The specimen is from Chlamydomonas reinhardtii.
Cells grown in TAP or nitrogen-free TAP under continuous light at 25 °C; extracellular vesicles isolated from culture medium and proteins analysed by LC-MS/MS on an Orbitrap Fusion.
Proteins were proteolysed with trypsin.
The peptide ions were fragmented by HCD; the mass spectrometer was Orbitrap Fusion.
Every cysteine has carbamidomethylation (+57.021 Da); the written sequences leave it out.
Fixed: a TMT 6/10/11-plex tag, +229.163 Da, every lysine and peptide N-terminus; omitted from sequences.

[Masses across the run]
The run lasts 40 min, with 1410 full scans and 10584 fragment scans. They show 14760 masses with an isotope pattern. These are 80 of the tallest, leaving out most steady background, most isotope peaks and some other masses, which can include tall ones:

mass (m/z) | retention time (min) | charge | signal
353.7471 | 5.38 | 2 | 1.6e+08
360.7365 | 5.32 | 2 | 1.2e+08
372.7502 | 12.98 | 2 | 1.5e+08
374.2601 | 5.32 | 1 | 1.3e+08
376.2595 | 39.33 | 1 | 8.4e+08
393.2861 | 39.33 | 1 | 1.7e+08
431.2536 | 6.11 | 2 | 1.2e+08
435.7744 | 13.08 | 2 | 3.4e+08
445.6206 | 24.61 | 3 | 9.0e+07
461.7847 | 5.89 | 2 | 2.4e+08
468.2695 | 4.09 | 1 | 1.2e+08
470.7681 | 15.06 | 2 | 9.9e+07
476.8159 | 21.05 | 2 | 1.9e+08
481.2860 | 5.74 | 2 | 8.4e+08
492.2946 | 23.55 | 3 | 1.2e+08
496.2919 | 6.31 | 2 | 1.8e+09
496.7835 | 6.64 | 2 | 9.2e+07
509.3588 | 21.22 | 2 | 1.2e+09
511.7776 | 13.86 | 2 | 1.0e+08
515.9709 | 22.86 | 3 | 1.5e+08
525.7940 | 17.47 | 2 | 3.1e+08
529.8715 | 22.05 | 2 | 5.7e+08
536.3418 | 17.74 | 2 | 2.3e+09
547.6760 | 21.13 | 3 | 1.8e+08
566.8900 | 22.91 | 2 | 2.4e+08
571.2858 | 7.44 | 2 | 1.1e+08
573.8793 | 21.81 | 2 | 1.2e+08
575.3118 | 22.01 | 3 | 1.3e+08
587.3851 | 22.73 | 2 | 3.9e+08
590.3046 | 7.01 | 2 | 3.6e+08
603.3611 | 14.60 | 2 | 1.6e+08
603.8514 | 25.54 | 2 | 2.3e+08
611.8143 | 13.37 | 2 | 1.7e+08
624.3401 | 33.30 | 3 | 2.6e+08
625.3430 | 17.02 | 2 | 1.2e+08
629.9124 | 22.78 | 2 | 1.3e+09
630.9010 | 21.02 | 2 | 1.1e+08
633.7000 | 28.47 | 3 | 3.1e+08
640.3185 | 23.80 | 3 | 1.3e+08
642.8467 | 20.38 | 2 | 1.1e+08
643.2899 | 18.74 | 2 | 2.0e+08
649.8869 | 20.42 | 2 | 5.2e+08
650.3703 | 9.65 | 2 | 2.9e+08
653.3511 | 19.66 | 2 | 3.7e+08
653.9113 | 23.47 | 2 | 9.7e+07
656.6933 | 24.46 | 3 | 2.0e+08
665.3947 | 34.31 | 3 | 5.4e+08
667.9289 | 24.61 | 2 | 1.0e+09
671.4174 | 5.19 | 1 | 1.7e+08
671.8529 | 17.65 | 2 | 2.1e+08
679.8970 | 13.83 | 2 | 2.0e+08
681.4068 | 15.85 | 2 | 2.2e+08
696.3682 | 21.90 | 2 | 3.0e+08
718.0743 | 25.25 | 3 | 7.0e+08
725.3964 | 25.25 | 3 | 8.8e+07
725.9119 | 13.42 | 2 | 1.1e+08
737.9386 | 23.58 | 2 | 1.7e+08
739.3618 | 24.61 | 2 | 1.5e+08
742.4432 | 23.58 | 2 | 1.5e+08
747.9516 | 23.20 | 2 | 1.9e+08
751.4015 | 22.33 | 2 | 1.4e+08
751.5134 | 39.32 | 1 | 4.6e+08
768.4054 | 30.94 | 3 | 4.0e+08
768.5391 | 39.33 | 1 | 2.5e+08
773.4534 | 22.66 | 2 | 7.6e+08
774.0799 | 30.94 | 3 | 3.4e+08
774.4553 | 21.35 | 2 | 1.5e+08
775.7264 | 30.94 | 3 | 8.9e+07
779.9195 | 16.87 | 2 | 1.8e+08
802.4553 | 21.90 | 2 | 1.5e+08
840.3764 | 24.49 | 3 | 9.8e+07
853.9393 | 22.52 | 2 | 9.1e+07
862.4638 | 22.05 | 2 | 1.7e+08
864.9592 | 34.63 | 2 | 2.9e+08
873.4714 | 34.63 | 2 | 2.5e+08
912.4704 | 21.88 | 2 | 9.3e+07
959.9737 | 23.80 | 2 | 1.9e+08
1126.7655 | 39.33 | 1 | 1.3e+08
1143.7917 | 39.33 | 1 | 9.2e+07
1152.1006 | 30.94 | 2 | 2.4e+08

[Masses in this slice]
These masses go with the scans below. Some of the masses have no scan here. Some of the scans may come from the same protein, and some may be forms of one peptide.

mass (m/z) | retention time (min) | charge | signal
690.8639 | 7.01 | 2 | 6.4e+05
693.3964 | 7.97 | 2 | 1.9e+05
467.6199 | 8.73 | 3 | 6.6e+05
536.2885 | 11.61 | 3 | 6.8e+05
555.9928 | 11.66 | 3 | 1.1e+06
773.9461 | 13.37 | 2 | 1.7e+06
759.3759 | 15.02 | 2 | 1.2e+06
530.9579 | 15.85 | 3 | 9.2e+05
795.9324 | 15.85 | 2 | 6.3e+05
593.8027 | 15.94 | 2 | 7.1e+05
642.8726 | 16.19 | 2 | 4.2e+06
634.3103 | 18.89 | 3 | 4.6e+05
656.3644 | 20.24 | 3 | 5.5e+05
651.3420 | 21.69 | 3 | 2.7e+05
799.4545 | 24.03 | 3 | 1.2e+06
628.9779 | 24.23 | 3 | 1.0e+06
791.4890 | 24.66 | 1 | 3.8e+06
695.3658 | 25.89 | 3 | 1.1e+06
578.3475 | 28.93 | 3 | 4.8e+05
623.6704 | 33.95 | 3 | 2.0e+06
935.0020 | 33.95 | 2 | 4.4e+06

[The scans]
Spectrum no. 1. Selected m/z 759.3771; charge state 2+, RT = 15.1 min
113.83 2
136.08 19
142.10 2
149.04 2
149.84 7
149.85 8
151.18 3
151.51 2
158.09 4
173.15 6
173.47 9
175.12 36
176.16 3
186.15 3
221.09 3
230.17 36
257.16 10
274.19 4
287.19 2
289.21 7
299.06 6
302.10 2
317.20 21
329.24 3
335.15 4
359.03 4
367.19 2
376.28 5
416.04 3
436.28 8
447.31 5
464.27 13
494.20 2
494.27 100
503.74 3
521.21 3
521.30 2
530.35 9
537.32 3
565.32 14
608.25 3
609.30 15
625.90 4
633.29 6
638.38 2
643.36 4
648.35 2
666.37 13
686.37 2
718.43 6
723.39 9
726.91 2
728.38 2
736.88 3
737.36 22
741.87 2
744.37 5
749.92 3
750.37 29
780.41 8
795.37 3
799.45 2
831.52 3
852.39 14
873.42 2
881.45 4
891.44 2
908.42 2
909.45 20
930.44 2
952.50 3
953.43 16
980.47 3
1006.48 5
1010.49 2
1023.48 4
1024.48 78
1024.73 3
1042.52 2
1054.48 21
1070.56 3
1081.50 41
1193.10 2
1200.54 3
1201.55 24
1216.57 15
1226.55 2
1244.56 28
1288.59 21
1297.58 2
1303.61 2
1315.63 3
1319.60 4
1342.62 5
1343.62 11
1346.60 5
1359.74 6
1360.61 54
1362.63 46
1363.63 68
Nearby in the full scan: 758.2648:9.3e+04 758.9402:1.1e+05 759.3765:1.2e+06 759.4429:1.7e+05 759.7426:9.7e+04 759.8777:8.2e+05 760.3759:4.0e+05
Peaks accounted for:
immonium Y	136.08
y1-NH3	158.09
y1	175.12
internal-GY	221.09
tag ion	230.17
y2-NH3	257.16
y2	274.19
a1	289.21
internal-GED	302.10
b1	317.20
a2	436.28
b2	464.27
y4	494.27
a3	537.32
b3	565.32
y5	609.30
b4-H2O	648.35
b4	666.37
b5	723.39
precursor-H2O²⁺	750.37
b6	780.41
y7	795.37
y8	852.39
a7	881.45
b7-H2O	891.44
b7	909.45
y9	953.43
b8-H2O	1006.48
b8	1024.48
y10	1054.48
b9	1081.50
y11	1201.55
a10	1216.57
b10-H2O	1226.55
b10	1244.56
a11	1315.63
b11	1343.62
Matches:
#1 SFTTGGEDGYVR - 99%

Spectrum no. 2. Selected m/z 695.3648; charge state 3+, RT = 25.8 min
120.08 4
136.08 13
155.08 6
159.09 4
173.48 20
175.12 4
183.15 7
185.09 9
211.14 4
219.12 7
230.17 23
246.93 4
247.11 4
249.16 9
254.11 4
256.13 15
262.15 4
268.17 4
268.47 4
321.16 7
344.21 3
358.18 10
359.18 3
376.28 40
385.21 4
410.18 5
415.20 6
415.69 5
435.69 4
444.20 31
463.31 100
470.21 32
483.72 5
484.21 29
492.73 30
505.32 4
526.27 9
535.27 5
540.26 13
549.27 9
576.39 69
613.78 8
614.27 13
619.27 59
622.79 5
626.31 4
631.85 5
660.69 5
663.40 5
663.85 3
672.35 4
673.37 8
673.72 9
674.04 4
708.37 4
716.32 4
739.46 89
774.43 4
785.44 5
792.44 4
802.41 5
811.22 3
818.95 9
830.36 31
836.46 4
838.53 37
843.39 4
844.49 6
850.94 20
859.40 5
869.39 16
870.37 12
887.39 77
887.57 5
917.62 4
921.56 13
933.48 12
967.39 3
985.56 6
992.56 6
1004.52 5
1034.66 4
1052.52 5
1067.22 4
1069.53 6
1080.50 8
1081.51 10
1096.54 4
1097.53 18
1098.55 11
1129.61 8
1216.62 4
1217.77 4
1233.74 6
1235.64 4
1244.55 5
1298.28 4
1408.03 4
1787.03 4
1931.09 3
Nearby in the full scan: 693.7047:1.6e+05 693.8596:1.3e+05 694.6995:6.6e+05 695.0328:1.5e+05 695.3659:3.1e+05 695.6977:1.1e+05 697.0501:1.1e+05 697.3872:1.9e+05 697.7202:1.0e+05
Peaks accounted for:
immonium Y	136.08
internal-GP	155.08
internal-PL-CO	183.15
internal-PL	211.14
internal-M[Oxidation]V-CO	219.12
tag ion	230.17
internal-M[Oxidation]V	247.11
internal-GPL	268.17
b1	344.21
internal-PLM[Oxidation]	358.18
y1	376.28
internal-M[Oxidation]VY	410.18
internal-GPLM[Oxidation]	415.20
y2	463.31
y3	576.39
b3	619.27
b4	716.32
y4	739.46
b5	830.36
y5	838.53
b6-H2O	869.39
b6-NH3	870.37
b6	887.39
y6-CH4SO	921.56
y6	985.56
a8	1069.53
b8-NH3	1080.50
b8-NH3 13C	1081.51
b8	1097.53
b9	1244.55
Matches:
#1 NCDPNGPLM[Oxidation]VYISK isolated at M+2 - 99%

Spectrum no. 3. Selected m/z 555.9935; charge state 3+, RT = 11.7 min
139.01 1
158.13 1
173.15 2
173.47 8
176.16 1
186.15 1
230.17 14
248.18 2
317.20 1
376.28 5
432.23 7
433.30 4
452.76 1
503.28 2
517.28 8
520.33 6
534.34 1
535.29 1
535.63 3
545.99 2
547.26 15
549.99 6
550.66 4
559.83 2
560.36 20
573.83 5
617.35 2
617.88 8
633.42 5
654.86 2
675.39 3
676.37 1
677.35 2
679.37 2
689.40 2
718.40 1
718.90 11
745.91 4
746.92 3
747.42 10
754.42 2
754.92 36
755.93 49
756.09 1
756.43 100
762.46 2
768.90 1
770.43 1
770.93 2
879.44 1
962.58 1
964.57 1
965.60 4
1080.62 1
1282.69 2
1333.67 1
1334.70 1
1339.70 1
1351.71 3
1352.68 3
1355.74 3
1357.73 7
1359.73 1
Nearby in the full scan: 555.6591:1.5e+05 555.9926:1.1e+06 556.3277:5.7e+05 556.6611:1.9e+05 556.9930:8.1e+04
Peaks accounted for:
tag ion	230.17
b1	317.20
y1	376.28
b2	432.23
y2	433.30
b4²⁺	452.76
b5²⁺	517.28
y3	520.33
b3	547.26
precursor-H2O³⁺	549.99
y6²⁺	560.36
b6²⁺	573.83
b7²⁺	617.35
y7²⁺	617.88
y4	633.42
y8²⁺	675.39
y5	762.46
Matches:
#1 SDDKELSGK - 99%

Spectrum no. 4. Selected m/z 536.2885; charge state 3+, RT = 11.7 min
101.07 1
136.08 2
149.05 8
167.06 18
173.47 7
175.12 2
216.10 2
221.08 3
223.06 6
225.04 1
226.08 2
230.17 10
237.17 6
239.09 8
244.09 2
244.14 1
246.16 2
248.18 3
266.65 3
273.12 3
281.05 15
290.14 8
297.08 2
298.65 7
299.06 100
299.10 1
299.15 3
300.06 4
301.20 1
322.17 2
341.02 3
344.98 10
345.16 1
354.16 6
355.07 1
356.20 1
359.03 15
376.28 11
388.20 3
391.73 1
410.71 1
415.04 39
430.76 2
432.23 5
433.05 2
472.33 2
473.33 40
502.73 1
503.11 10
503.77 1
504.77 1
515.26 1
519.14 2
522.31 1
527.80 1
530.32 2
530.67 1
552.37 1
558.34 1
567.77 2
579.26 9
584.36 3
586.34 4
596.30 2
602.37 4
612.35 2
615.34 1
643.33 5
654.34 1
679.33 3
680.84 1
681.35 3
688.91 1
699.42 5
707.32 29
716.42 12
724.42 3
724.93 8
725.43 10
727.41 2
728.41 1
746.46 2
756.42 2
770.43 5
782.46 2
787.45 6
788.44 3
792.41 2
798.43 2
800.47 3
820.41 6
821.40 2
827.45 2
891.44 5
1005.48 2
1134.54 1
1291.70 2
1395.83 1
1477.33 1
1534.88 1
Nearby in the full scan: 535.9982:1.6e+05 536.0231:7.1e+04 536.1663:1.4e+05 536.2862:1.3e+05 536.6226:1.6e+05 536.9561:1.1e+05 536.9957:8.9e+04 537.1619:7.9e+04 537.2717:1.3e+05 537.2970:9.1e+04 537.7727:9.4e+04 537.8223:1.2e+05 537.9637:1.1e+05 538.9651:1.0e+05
Peaks accounted for:
immonium Q	101.07
tag ion	230.17
y2²⁺	237.17
y1	376.28
b2	432.23
y2	473.33
b3-CH4SO	515.26
b3	579.26
y3-H2O	584.36
y3	602.37
b4-CH4SO	643.33
a4	679.33
b4	707.32
y4	716.42
y5-NH3	770.43
y5	787.45
a5	792.41
b5	820.41
b6-CH4SO	827.45
b6	891.44
b7	1005.48
b8	1134.54
Matches:
#1 SDM[Oxidation]QLANEPK - 99%

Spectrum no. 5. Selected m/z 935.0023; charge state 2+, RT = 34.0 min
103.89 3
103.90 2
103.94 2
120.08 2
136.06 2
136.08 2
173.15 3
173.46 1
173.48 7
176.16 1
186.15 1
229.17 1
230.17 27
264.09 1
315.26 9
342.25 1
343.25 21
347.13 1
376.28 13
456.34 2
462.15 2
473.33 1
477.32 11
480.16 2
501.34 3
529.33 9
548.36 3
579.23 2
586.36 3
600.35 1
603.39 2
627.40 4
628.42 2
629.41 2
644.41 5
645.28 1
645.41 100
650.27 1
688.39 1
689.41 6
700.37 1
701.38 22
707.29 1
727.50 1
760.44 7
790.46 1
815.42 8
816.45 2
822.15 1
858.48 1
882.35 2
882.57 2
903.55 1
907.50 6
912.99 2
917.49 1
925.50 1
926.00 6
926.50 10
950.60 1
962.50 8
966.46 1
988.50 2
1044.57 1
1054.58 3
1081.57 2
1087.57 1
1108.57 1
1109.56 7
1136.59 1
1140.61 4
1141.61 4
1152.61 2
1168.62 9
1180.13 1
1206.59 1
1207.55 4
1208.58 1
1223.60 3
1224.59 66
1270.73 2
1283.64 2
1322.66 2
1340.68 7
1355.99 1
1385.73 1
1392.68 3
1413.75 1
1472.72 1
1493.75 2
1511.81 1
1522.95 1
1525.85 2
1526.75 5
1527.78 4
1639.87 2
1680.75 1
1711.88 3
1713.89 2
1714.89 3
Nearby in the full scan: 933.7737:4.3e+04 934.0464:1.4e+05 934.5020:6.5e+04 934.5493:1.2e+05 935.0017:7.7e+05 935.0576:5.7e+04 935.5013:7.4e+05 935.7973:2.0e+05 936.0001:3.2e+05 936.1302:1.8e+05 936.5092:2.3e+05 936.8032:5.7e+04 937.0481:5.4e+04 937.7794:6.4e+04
Peaks accounted for:
immonium F	120.08
tag ion	230.17
a1	315.26
b1	343.25
y1	376.28
y2	477.32
a2	501.34
b2	529.33
y3	548.36
b3	586.36
y4-H2O	627.40
y4	645.41
b4	701.38
y5	760.44
b5	815.42
y6	907.50
precursor-H2O²⁺	926.00
precursor-NH3²⁺	926.50
b6	962.50
y7	1054.58
a7	1081.57
b7	1109.56
y8	1168.62
b8-H2O	1206.59
b8-NH3	1207.55
b8	1224.59
y9	1283.64
y10-H2O	1322.66
y10	1340.68
b10	1392.68
y11	1526.75
Matches:
#1 LWGDNFFDPATK - 99%

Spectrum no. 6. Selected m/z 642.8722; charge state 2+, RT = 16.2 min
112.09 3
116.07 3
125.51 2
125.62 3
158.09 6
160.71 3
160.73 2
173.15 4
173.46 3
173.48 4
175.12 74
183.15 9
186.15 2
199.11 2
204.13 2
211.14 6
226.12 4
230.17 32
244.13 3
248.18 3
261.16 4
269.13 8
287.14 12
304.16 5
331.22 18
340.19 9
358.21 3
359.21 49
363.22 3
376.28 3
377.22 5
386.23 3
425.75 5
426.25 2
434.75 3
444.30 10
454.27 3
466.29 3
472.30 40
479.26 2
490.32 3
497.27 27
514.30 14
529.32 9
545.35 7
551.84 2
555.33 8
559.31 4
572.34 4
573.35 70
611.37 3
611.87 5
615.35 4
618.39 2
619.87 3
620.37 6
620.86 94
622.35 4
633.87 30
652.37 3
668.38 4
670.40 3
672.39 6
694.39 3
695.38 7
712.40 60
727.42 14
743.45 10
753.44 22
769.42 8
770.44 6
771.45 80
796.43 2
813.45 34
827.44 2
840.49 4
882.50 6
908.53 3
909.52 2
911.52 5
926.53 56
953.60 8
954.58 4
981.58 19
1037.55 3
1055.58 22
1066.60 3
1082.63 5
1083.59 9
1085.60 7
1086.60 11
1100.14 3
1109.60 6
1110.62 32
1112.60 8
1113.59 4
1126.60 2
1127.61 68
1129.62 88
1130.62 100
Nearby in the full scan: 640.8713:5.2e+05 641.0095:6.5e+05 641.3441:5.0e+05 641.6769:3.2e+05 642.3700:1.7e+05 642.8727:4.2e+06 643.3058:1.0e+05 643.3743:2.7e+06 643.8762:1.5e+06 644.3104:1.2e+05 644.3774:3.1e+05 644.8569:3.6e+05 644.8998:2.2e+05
Peaks accounted for:
immonium R-NH3	112.09
y1-NH3	158.09
y1	175.12
internal-PI-CO	183.15
internal-TP	199.11
internal-PI	211.14
tag ion	230.17
y2-NH3	287.14
y2	304.16
a1	331.22
internal-PIE	340.19
b1	359.21
a2	444.30
b2	472.30
y4-NH3	497.27
y4	514.30
a3	545.35
b3-H2O	555.33
b3	573.35
y5	615.35
precursor-H2O²⁺	633.87
b4	670.40
y6-H2O	694.39
y6-NH3	695.38
y6	712.40
a5	743.45
b5-H2O	753.44
b5	771.45
y7	813.45
y8-H2O	908.53
y8	926.53
b7	981.58
a8	1082.63
b8	1110.62
Matches:
#1 ELTPTPIER - 99%

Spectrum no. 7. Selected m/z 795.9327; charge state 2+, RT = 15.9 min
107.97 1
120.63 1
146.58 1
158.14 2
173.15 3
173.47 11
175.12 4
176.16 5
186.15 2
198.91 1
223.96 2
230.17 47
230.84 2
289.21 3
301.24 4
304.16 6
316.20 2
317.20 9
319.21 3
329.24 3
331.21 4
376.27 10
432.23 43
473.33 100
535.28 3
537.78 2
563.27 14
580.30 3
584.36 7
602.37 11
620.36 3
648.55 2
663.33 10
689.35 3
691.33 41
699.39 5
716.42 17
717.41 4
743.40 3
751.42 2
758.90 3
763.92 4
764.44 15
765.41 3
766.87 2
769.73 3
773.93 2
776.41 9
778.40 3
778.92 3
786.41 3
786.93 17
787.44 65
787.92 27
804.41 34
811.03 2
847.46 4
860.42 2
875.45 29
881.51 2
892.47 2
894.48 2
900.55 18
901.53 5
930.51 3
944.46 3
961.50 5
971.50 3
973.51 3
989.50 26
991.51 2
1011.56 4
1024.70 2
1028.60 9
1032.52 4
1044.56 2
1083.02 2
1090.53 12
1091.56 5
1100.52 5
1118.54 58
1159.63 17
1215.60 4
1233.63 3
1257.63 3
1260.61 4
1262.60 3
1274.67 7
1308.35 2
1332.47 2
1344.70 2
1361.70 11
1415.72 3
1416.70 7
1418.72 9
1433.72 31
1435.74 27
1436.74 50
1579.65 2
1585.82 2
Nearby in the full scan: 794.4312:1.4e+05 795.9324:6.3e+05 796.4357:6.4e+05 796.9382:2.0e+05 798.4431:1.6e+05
Relative to scan 4, this peptide measures about 15.99 Da lighter. Recurring here: that scan's b2, y1, y2, y3 and y4. Moved by the same mass: that scan's b3 to 563.27, b4 to 691.33, b5 to 804.41, b6 to 875.45, b7 to 989.50.
Peaks accounted for:
tag ion	230.17
a1	289.21
b1	317.20
y1	376.27
b2	432.23
y2	473.33
a3	535.28
b3	563.27
y3-H2O	584.36
y3	602.37
a4	663.33
b4	691.33
y4-NH3	699.39
y4	716.42
a5	776.41
b5-H2O	786.41
precursor-H2O²⁺	786.93
b5	804.41
a6	847.46
b6	875.45
y6	900.55
a7	961.50
b7-H2O	971.50
b7	989.50
y7-NH3	1011.56
y7	1028.60
a8	1090.53
b8-H2O	1100.52
b8	1118.54
y8	1159.63
b9	1215.60
y9-NH3	1257.63
y9	1274.67
Matches:
#1 SDMQLANEPK - 99%

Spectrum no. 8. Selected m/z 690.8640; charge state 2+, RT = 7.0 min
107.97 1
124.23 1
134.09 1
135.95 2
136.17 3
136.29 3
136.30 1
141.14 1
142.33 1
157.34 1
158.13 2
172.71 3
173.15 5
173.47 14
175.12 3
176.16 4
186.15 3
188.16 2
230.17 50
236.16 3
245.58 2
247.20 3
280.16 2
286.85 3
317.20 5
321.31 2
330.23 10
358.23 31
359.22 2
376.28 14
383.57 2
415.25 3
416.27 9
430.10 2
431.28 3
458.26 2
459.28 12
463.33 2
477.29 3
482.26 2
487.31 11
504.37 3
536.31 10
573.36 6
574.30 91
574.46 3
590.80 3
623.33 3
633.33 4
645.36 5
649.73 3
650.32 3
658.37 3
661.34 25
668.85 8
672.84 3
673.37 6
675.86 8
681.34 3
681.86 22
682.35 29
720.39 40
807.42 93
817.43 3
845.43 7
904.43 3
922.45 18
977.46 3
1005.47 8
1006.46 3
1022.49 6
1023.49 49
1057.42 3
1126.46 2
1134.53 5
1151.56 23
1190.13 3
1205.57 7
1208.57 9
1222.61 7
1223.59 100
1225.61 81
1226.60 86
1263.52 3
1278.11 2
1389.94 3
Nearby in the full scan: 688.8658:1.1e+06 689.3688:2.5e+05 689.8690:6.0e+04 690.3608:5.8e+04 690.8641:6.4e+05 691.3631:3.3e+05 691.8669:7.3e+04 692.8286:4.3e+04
Peaks accounted for:
tag ion	230.17
a1	330.23
b1	358.23
y1	376.28
a2	431.28
b2	459.28
y2	536.31
b3	574.30
y3	623.33
b4	661.34
precursor-H2O²⁺	681.86
precursor-NH3²⁺	682.35
y4	720.39
y5	807.42
a6	817.43
b6	845.43
y6-H2O	904.43
y6	922.45
y7	1023.49
Matches:
#1 QTDSPSCK - 99%

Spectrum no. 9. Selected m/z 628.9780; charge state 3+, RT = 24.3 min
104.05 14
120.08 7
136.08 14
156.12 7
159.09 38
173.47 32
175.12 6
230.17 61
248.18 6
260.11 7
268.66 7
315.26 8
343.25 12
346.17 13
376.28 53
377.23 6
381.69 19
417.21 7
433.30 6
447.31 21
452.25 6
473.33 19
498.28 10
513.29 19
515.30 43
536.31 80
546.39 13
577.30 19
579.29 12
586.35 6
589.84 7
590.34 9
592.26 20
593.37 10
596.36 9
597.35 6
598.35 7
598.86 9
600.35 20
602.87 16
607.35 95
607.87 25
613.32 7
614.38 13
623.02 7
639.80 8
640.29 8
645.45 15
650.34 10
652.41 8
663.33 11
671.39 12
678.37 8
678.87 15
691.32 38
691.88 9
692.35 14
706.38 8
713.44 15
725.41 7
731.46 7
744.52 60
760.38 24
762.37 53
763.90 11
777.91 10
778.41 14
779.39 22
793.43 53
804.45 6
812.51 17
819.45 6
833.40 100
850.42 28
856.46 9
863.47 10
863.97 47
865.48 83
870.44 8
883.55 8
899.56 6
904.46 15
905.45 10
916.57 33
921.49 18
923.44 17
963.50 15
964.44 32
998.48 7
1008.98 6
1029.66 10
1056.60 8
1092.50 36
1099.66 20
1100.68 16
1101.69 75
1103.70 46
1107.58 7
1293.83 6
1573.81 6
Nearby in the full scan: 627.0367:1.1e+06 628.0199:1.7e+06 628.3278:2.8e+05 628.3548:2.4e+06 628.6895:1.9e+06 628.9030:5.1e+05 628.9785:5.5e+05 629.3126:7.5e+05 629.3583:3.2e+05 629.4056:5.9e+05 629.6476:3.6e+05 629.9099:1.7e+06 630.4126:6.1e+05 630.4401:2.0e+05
Peaks accounted for:
immonium M	104.05
immonium W	159.09
tag ion	230.17
y2²⁺	268.66
y1	376.28
y2	536.31
b3	592.26
y3	607.35
a4	663.33
b4	691.32
b5	762.37
y4	793.43
b6	833.40
y5-NH3	904.46
y5	921.49
b7	964.44
b8	1092.50
Matches:
#1 DSCVAAMQWACK - 99%
Probable co-eluting peptide: LGDVVVAK, 2+, precursor 629.91. Ions: y2 447.31, b3 515.30, y3 546.39, b4 614.38, y4 645.45, b5 713.44, y5 744.52, b6 812.51, b7 883.55, y7 916.57

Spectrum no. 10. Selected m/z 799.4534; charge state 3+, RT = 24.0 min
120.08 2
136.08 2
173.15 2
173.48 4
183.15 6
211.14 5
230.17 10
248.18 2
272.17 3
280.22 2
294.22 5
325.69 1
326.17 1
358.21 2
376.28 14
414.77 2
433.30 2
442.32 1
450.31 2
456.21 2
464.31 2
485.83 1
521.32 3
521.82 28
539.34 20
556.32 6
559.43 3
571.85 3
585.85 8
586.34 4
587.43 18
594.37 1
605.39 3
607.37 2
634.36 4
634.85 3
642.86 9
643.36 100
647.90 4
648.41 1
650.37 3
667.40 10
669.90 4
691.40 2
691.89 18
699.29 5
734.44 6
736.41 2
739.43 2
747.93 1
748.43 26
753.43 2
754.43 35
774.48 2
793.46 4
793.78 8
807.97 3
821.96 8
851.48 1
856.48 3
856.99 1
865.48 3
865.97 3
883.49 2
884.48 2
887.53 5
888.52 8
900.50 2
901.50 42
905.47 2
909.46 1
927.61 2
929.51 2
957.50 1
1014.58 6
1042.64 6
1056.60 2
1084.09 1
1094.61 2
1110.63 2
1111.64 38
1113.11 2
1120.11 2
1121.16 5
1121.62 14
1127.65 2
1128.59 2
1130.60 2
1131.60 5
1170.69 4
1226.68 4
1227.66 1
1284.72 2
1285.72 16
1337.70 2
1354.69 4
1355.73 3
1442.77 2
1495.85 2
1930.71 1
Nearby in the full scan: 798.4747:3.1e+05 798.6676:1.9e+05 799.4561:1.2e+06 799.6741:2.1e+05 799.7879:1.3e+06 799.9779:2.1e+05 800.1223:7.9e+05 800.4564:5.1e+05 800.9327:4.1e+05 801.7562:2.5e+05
Peaks accounted for:
immonium F	120.08
immonium Y	136.08
internal-PI-CO	183.15
internal-PI	211.14
tag ion	230.17
b1²⁺	294.22
y3-NH3²⁺	325.69
internal-DPI	326.17
internal-PIF	358.21
y1	376.28
b4²⁺	414.77
internal-PGSVD	456.21
b5²⁺	464.31
b6²⁺	521.82
y2	539.34
y7²⁺	556.32
a1	559.43
b7²⁺	585.85
b1	587.43
b8-H2O²⁺	634.36
b8-NH3²⁺	634.85
b8²⁺	643.36
y3-NH3	650.37
y3	667.40
b9²⁺	691.89
b10-H2O²⁺	739.43
b10²⁺	748.43
y4	754.43
precursor-H2O³⁺	793.46
precursor-NH3³⁺	793.78
b11²⁺	821.96
b12-H2O²⁺	856.48
b12²⁺	865.48
y5-H2O	883.49
y5	901.50
y14²⁺	905.47
b5	927.61
b13²⁺	929.51
y6	1014.58
b6	1042.64
y7-NH3	1094.61
y7	1111.64
b7	1170.69
b8	1285.72
y9-NH3	1337.70
b10	1495.85
Matches:
#1 KPGSVDQDPIFSQYK - 99%

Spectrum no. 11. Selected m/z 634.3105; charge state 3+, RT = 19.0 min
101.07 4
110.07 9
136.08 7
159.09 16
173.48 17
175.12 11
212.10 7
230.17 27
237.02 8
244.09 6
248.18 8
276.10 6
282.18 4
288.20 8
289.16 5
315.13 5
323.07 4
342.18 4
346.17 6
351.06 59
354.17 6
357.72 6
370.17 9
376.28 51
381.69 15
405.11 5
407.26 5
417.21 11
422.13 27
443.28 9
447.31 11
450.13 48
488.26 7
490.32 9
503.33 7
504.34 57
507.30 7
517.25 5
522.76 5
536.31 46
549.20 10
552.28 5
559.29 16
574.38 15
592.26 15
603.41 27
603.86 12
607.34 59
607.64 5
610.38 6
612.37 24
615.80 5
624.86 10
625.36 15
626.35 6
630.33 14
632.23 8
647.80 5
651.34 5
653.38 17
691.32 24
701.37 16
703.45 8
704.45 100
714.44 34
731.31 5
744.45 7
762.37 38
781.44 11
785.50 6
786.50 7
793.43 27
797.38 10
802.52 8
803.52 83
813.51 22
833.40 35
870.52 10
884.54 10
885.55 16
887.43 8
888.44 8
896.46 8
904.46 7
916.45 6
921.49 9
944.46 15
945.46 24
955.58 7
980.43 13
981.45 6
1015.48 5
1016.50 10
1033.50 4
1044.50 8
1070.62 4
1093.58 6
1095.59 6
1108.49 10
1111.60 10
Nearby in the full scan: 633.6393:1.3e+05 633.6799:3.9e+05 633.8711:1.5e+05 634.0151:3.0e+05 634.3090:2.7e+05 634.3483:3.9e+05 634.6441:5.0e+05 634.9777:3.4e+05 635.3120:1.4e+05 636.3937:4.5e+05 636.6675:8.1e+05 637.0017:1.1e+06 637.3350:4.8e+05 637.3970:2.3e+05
Relative to scan 9, the neutral mass is about 16.00 Da heavier. The peaks in common include scan 9's b4, b5, b6, y1, y2, y3, y4 and y5. Shifted by that mass: that scan's b7 to 980.43, b8 to 1108.49.
Peaks accounted for:
immonium Q	101.07
immonium W	159.09
tag ion	230.17
y1	376.28
y2	536.31
b3	592.26
y3	607.34
b4	691.32
b5	762.37
y4	793.43
b6	833.40
y5-NH3	904.46
b7-CH4SO	916.45
y5	921.49
b7	980.43
b8-CH4SO	1044.50
b8	1108.49
Matches:
#1 DSCVAAM[Oxidation]QWACK - 99%

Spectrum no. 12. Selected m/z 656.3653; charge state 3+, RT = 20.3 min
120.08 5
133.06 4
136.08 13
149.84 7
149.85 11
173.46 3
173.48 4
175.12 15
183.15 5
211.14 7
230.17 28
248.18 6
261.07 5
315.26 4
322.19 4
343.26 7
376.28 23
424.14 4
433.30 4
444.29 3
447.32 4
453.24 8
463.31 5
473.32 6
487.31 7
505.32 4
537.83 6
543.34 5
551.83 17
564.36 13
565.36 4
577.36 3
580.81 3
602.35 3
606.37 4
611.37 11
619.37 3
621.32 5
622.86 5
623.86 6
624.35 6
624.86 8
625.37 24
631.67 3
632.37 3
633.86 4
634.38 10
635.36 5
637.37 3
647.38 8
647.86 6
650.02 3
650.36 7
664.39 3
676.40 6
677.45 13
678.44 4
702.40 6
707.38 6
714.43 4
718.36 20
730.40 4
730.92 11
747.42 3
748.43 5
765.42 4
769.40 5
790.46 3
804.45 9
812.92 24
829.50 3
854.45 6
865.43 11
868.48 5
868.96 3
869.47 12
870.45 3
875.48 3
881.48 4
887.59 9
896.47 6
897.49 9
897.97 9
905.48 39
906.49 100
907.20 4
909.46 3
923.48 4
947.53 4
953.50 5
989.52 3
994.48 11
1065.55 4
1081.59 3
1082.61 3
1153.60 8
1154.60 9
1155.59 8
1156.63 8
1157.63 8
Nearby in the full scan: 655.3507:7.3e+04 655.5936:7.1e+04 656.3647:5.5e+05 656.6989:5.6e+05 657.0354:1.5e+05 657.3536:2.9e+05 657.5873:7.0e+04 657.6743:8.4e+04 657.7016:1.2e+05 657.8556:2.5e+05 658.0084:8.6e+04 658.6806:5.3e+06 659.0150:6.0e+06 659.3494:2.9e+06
Peaks accounted for:
immonium F	120.08
y1	175.12
tag ion	230.17
a1	315.26
b1	343.26
b5²⁺	487.31
b6²⁺	551.83
y6	621.32
b7²⁺	625.37
precursor-H2O³⁺	650.36
b9²⁺	702.40
y7	718.36
b10²⁺	730.92
y12²⁺	769.40
b11²⁺	804.45
y13²⁺	812.92
y8	865.43
b12²⁺	868.48
y9	994.48
Matches:
#1 ISKGEEFPGGFQGR - 99%

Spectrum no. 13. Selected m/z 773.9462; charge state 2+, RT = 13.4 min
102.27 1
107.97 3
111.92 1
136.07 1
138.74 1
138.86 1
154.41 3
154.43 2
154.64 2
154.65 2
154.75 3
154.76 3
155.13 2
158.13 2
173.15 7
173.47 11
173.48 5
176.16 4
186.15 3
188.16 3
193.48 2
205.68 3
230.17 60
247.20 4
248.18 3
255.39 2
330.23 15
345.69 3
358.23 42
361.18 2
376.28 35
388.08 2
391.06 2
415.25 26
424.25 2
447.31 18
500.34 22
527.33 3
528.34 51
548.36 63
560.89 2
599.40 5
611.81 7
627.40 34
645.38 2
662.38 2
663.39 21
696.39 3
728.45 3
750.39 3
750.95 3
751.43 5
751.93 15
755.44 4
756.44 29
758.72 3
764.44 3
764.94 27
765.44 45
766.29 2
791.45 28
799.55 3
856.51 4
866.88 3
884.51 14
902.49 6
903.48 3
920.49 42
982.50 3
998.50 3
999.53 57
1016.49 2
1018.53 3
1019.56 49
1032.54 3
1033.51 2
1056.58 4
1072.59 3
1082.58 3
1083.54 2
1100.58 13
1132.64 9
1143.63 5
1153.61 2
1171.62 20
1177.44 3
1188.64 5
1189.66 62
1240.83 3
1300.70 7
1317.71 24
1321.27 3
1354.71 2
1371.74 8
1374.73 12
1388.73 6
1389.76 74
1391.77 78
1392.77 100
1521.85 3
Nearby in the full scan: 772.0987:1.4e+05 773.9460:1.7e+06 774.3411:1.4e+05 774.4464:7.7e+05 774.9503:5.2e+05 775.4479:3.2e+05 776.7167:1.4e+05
Peaks accounted for:
tag ion	230.17
a1	330.23
b1	358.23
y1	376.28
b2	415.25
y2	447.31
a3	500.34
b3	528.34
y3	548.36
b4	627.40
y4-H2O	645.38
y4	663.39
a5	728.45
b5	756.44
precursor-H2O²⁺	764.94
precursor-NH3²⁺	765.44
y5	791.45
a6	856.51
b6	884.51
y6	920.49
b7-NH3	982.50
b7	999.53
y7	1019.56
a8	1072.59
b8-H2O	1082.58
b8	1100.58
y8	1132.64
b9-H2O	1153.61
b9	1171.62
y9	1189.66
Matches:
#1 QGIVEQDTAK - 99%

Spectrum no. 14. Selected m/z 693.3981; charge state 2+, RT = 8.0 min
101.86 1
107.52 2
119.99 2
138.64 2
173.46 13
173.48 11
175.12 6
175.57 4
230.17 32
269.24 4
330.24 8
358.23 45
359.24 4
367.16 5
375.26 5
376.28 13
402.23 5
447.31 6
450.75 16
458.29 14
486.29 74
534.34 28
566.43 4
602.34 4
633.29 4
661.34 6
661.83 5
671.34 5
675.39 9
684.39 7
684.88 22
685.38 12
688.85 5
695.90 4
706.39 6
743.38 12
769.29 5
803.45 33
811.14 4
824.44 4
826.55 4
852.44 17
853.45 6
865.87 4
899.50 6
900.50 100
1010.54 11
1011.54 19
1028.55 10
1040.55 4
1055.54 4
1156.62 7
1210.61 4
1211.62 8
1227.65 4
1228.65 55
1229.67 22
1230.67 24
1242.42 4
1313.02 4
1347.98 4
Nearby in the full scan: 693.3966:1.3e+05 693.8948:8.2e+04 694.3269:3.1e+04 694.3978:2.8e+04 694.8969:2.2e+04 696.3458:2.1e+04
Peaks accounted for:
tag ion	230.17
a1	330.24
b1	358.23
internal-PPGD	367.16
y1	376.28
y6²⁺	402.23
y2	447.31
y7²⁺	450.75
a2	458.29
b2	486.29
y3	534.34
precursor-H2O²⁺	684.39
precursor-NH3²⁺	684.88
y5	706.39
y6	803.45
b6	852.44
y7	900.50
y8-H2O	1010.54
y8-NH3	1011.54
y8	1028.55
Matches:
#1 QQPPGDSAK - 75%

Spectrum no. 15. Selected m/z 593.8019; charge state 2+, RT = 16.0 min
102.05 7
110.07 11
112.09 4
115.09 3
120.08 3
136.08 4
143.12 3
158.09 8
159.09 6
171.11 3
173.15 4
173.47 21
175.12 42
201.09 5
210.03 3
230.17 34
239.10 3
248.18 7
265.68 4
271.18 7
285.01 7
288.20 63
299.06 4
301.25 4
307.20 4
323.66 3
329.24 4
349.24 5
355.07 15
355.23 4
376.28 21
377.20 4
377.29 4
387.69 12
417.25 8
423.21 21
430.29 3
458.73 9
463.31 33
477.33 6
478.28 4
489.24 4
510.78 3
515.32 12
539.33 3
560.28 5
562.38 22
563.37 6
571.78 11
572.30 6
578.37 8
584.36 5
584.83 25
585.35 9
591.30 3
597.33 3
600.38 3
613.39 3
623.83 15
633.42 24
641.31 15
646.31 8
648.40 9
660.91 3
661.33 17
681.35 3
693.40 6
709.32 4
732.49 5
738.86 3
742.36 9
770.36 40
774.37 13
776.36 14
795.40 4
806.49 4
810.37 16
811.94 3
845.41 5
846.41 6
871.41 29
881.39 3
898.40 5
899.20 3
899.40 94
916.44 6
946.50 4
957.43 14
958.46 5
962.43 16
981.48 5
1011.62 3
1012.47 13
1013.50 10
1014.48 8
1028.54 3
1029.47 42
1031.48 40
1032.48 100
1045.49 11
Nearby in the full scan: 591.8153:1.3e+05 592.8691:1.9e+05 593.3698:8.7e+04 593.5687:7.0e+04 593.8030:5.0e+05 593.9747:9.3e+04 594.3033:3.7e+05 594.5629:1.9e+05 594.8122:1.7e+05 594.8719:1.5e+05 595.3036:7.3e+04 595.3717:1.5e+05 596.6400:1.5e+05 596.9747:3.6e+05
Peaks accounted for:
immonium E	102.05
immonium R-NH3	112.09
immonium F	120.08
y1-NH3	158.09
y1	175.12
tag ion	230.17
y2-NH3	271.18
y2	288.20
a1	349.24
y3	417.25
b2	478.28
y5	709.32
a4	742.36
b4	770.36
y6	810.37
a5	871.41
b5-H2O	881.39
b5	899.40
Matches:
#1 FTM[Dioxidation]EEIR - 90%

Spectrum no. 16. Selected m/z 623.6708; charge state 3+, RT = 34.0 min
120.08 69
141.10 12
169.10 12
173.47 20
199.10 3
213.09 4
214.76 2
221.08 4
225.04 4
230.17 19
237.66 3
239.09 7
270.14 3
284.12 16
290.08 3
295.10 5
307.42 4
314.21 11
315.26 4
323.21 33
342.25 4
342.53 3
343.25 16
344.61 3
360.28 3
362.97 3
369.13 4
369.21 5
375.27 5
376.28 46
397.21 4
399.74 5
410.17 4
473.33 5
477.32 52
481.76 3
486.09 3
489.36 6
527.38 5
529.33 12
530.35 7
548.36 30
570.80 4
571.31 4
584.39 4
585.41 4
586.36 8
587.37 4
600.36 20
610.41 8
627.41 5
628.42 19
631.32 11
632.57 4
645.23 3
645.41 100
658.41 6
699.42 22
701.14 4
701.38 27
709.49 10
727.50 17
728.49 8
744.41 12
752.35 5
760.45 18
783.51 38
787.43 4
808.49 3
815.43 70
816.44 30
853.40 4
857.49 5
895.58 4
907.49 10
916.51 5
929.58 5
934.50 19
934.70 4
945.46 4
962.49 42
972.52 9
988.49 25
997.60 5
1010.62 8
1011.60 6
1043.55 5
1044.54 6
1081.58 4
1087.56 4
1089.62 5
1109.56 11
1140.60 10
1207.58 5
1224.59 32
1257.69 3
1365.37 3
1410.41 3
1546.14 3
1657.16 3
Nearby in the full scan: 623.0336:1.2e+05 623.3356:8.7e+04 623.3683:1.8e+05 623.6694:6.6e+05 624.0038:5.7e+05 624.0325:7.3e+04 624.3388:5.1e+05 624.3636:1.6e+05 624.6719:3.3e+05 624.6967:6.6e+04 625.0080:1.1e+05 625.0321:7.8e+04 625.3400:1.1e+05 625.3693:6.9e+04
The same neutral mass as scan 5, in a different charge state and at about the same time. The peaks in common include scan 5's b6, b7, b8, y1, y2, y3, y4 and y5.
Peaks accounted for:
immonium F	120.08
internal-PA-CO	141.10
internal-PA	169.10
internal-DP	213.09
tag ion	230.17
internal-PAT	270.14
internal-DPA	284.12
y4-H2O²⁺	314.21
a1	315.26
y4²⁺	323.21
b1	343.25
y1	376.28
y2	477.32
b2	529.33
y3-H2O	530.35
y3	548.36
b3	586.36
y4-H2O	627.41
y4	645.41
b4	701.38
y5	760.45
a5	787.43
b5	815.43
a6	934.50
b6-NH3	945.46
b6	962.49
b7	1109.56
b8-NH3	1207.58
b8	1224.59
Matches:
#1 LWGDNFFDPATK - 99%

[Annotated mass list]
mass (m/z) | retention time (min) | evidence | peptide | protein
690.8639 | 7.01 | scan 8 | QTDSPSCK | Elongation factor Tu, chloroplastic (A8JHX9)
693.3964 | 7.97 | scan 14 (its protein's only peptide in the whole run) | QQPPGDSAK (uncertain) | WSC domain-containing protein (A0A2K3CSD3), if the peptide is right (rests on one peptide)
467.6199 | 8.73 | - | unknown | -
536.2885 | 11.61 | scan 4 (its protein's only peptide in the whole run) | SDM[Oxidation]QLANEPK | ALA-interacting subunit (A0A2K3DPF9) (rests on one peptide)
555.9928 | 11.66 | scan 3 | SDDKELSGK | Elongation factor Tu, chloroplastic (A8JHX9)
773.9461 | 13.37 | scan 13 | QGIVEQDTAK | Uncharacterized protein (A0A2K3DEL6)
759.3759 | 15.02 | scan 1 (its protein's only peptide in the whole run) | SFTTGGEDGYVR | Eukaryotic translation initiation factor 3 subunit I (A8IWL4) (rests on one peptide)
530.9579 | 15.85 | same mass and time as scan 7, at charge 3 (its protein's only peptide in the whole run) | SDMQLANEPK | ALA-interacting subunit (A0A2K3DPF9) (rests on one peptide)
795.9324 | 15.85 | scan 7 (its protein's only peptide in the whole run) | SDMQLANEPK | ALA-interacting subunit (A0A2K3DPF9) (rests on one peptide)
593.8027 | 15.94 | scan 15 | FTM[Dioxidation]EEIR | Elongation factor Tu, chloroplastic (A8JHX9)
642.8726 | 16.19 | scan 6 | ELTPTPIER | Uncharacterized protein (A0A2K3DEL6)
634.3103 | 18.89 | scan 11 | DSCVAAM[Oxidation]QWACK | Elongation factor Tu, chloroplastic (A8JHX9)
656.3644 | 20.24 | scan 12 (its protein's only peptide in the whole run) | ISKGEEFPGGFQGR | Glycosyltransferase family 92 protein (A0A2K3E207) (rests on one peptide)
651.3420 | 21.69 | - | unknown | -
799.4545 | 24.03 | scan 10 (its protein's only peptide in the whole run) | KPGSVDQDPIFSQYK | LhcI-5 (rests on one peptide)
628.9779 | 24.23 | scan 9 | DSCVAAMQWACK | Elongation factor Tu, chloroplastic (A8JHX9)
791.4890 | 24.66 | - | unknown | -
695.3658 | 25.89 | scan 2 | NCDPNGPLM[Oxidation]VYISK isolated at M+2 | Elongation factor Tu, chloroplastic (A8JHX9)
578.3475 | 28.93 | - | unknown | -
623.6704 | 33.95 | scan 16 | LWGDNFFDPATK | Elongation factor Tu, chloroplastic (A8JHX9)
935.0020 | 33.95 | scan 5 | LWGDNFFDPATK | Elongation factor Tu, chloroplastic (A8JHX9)

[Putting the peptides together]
- Scans 2, 3, 5, 8, 9, 11, 15 and 16: 6 peptides of Elongation factor Tu, chloroplastic (CHLRE_12g516200v5, A8JHX9). These scans cover residues 4-10, 244-255, 261-268, 309-317, 371-384 and 664-675 of its 845 residues.
- Scans 6 and 13: 2 peptides of Uncharacterized protein (CHLRE_09g396438v5, A0A2K3DEL6). These scans cover residues 37-45 and 63-72 of its 1939 residues.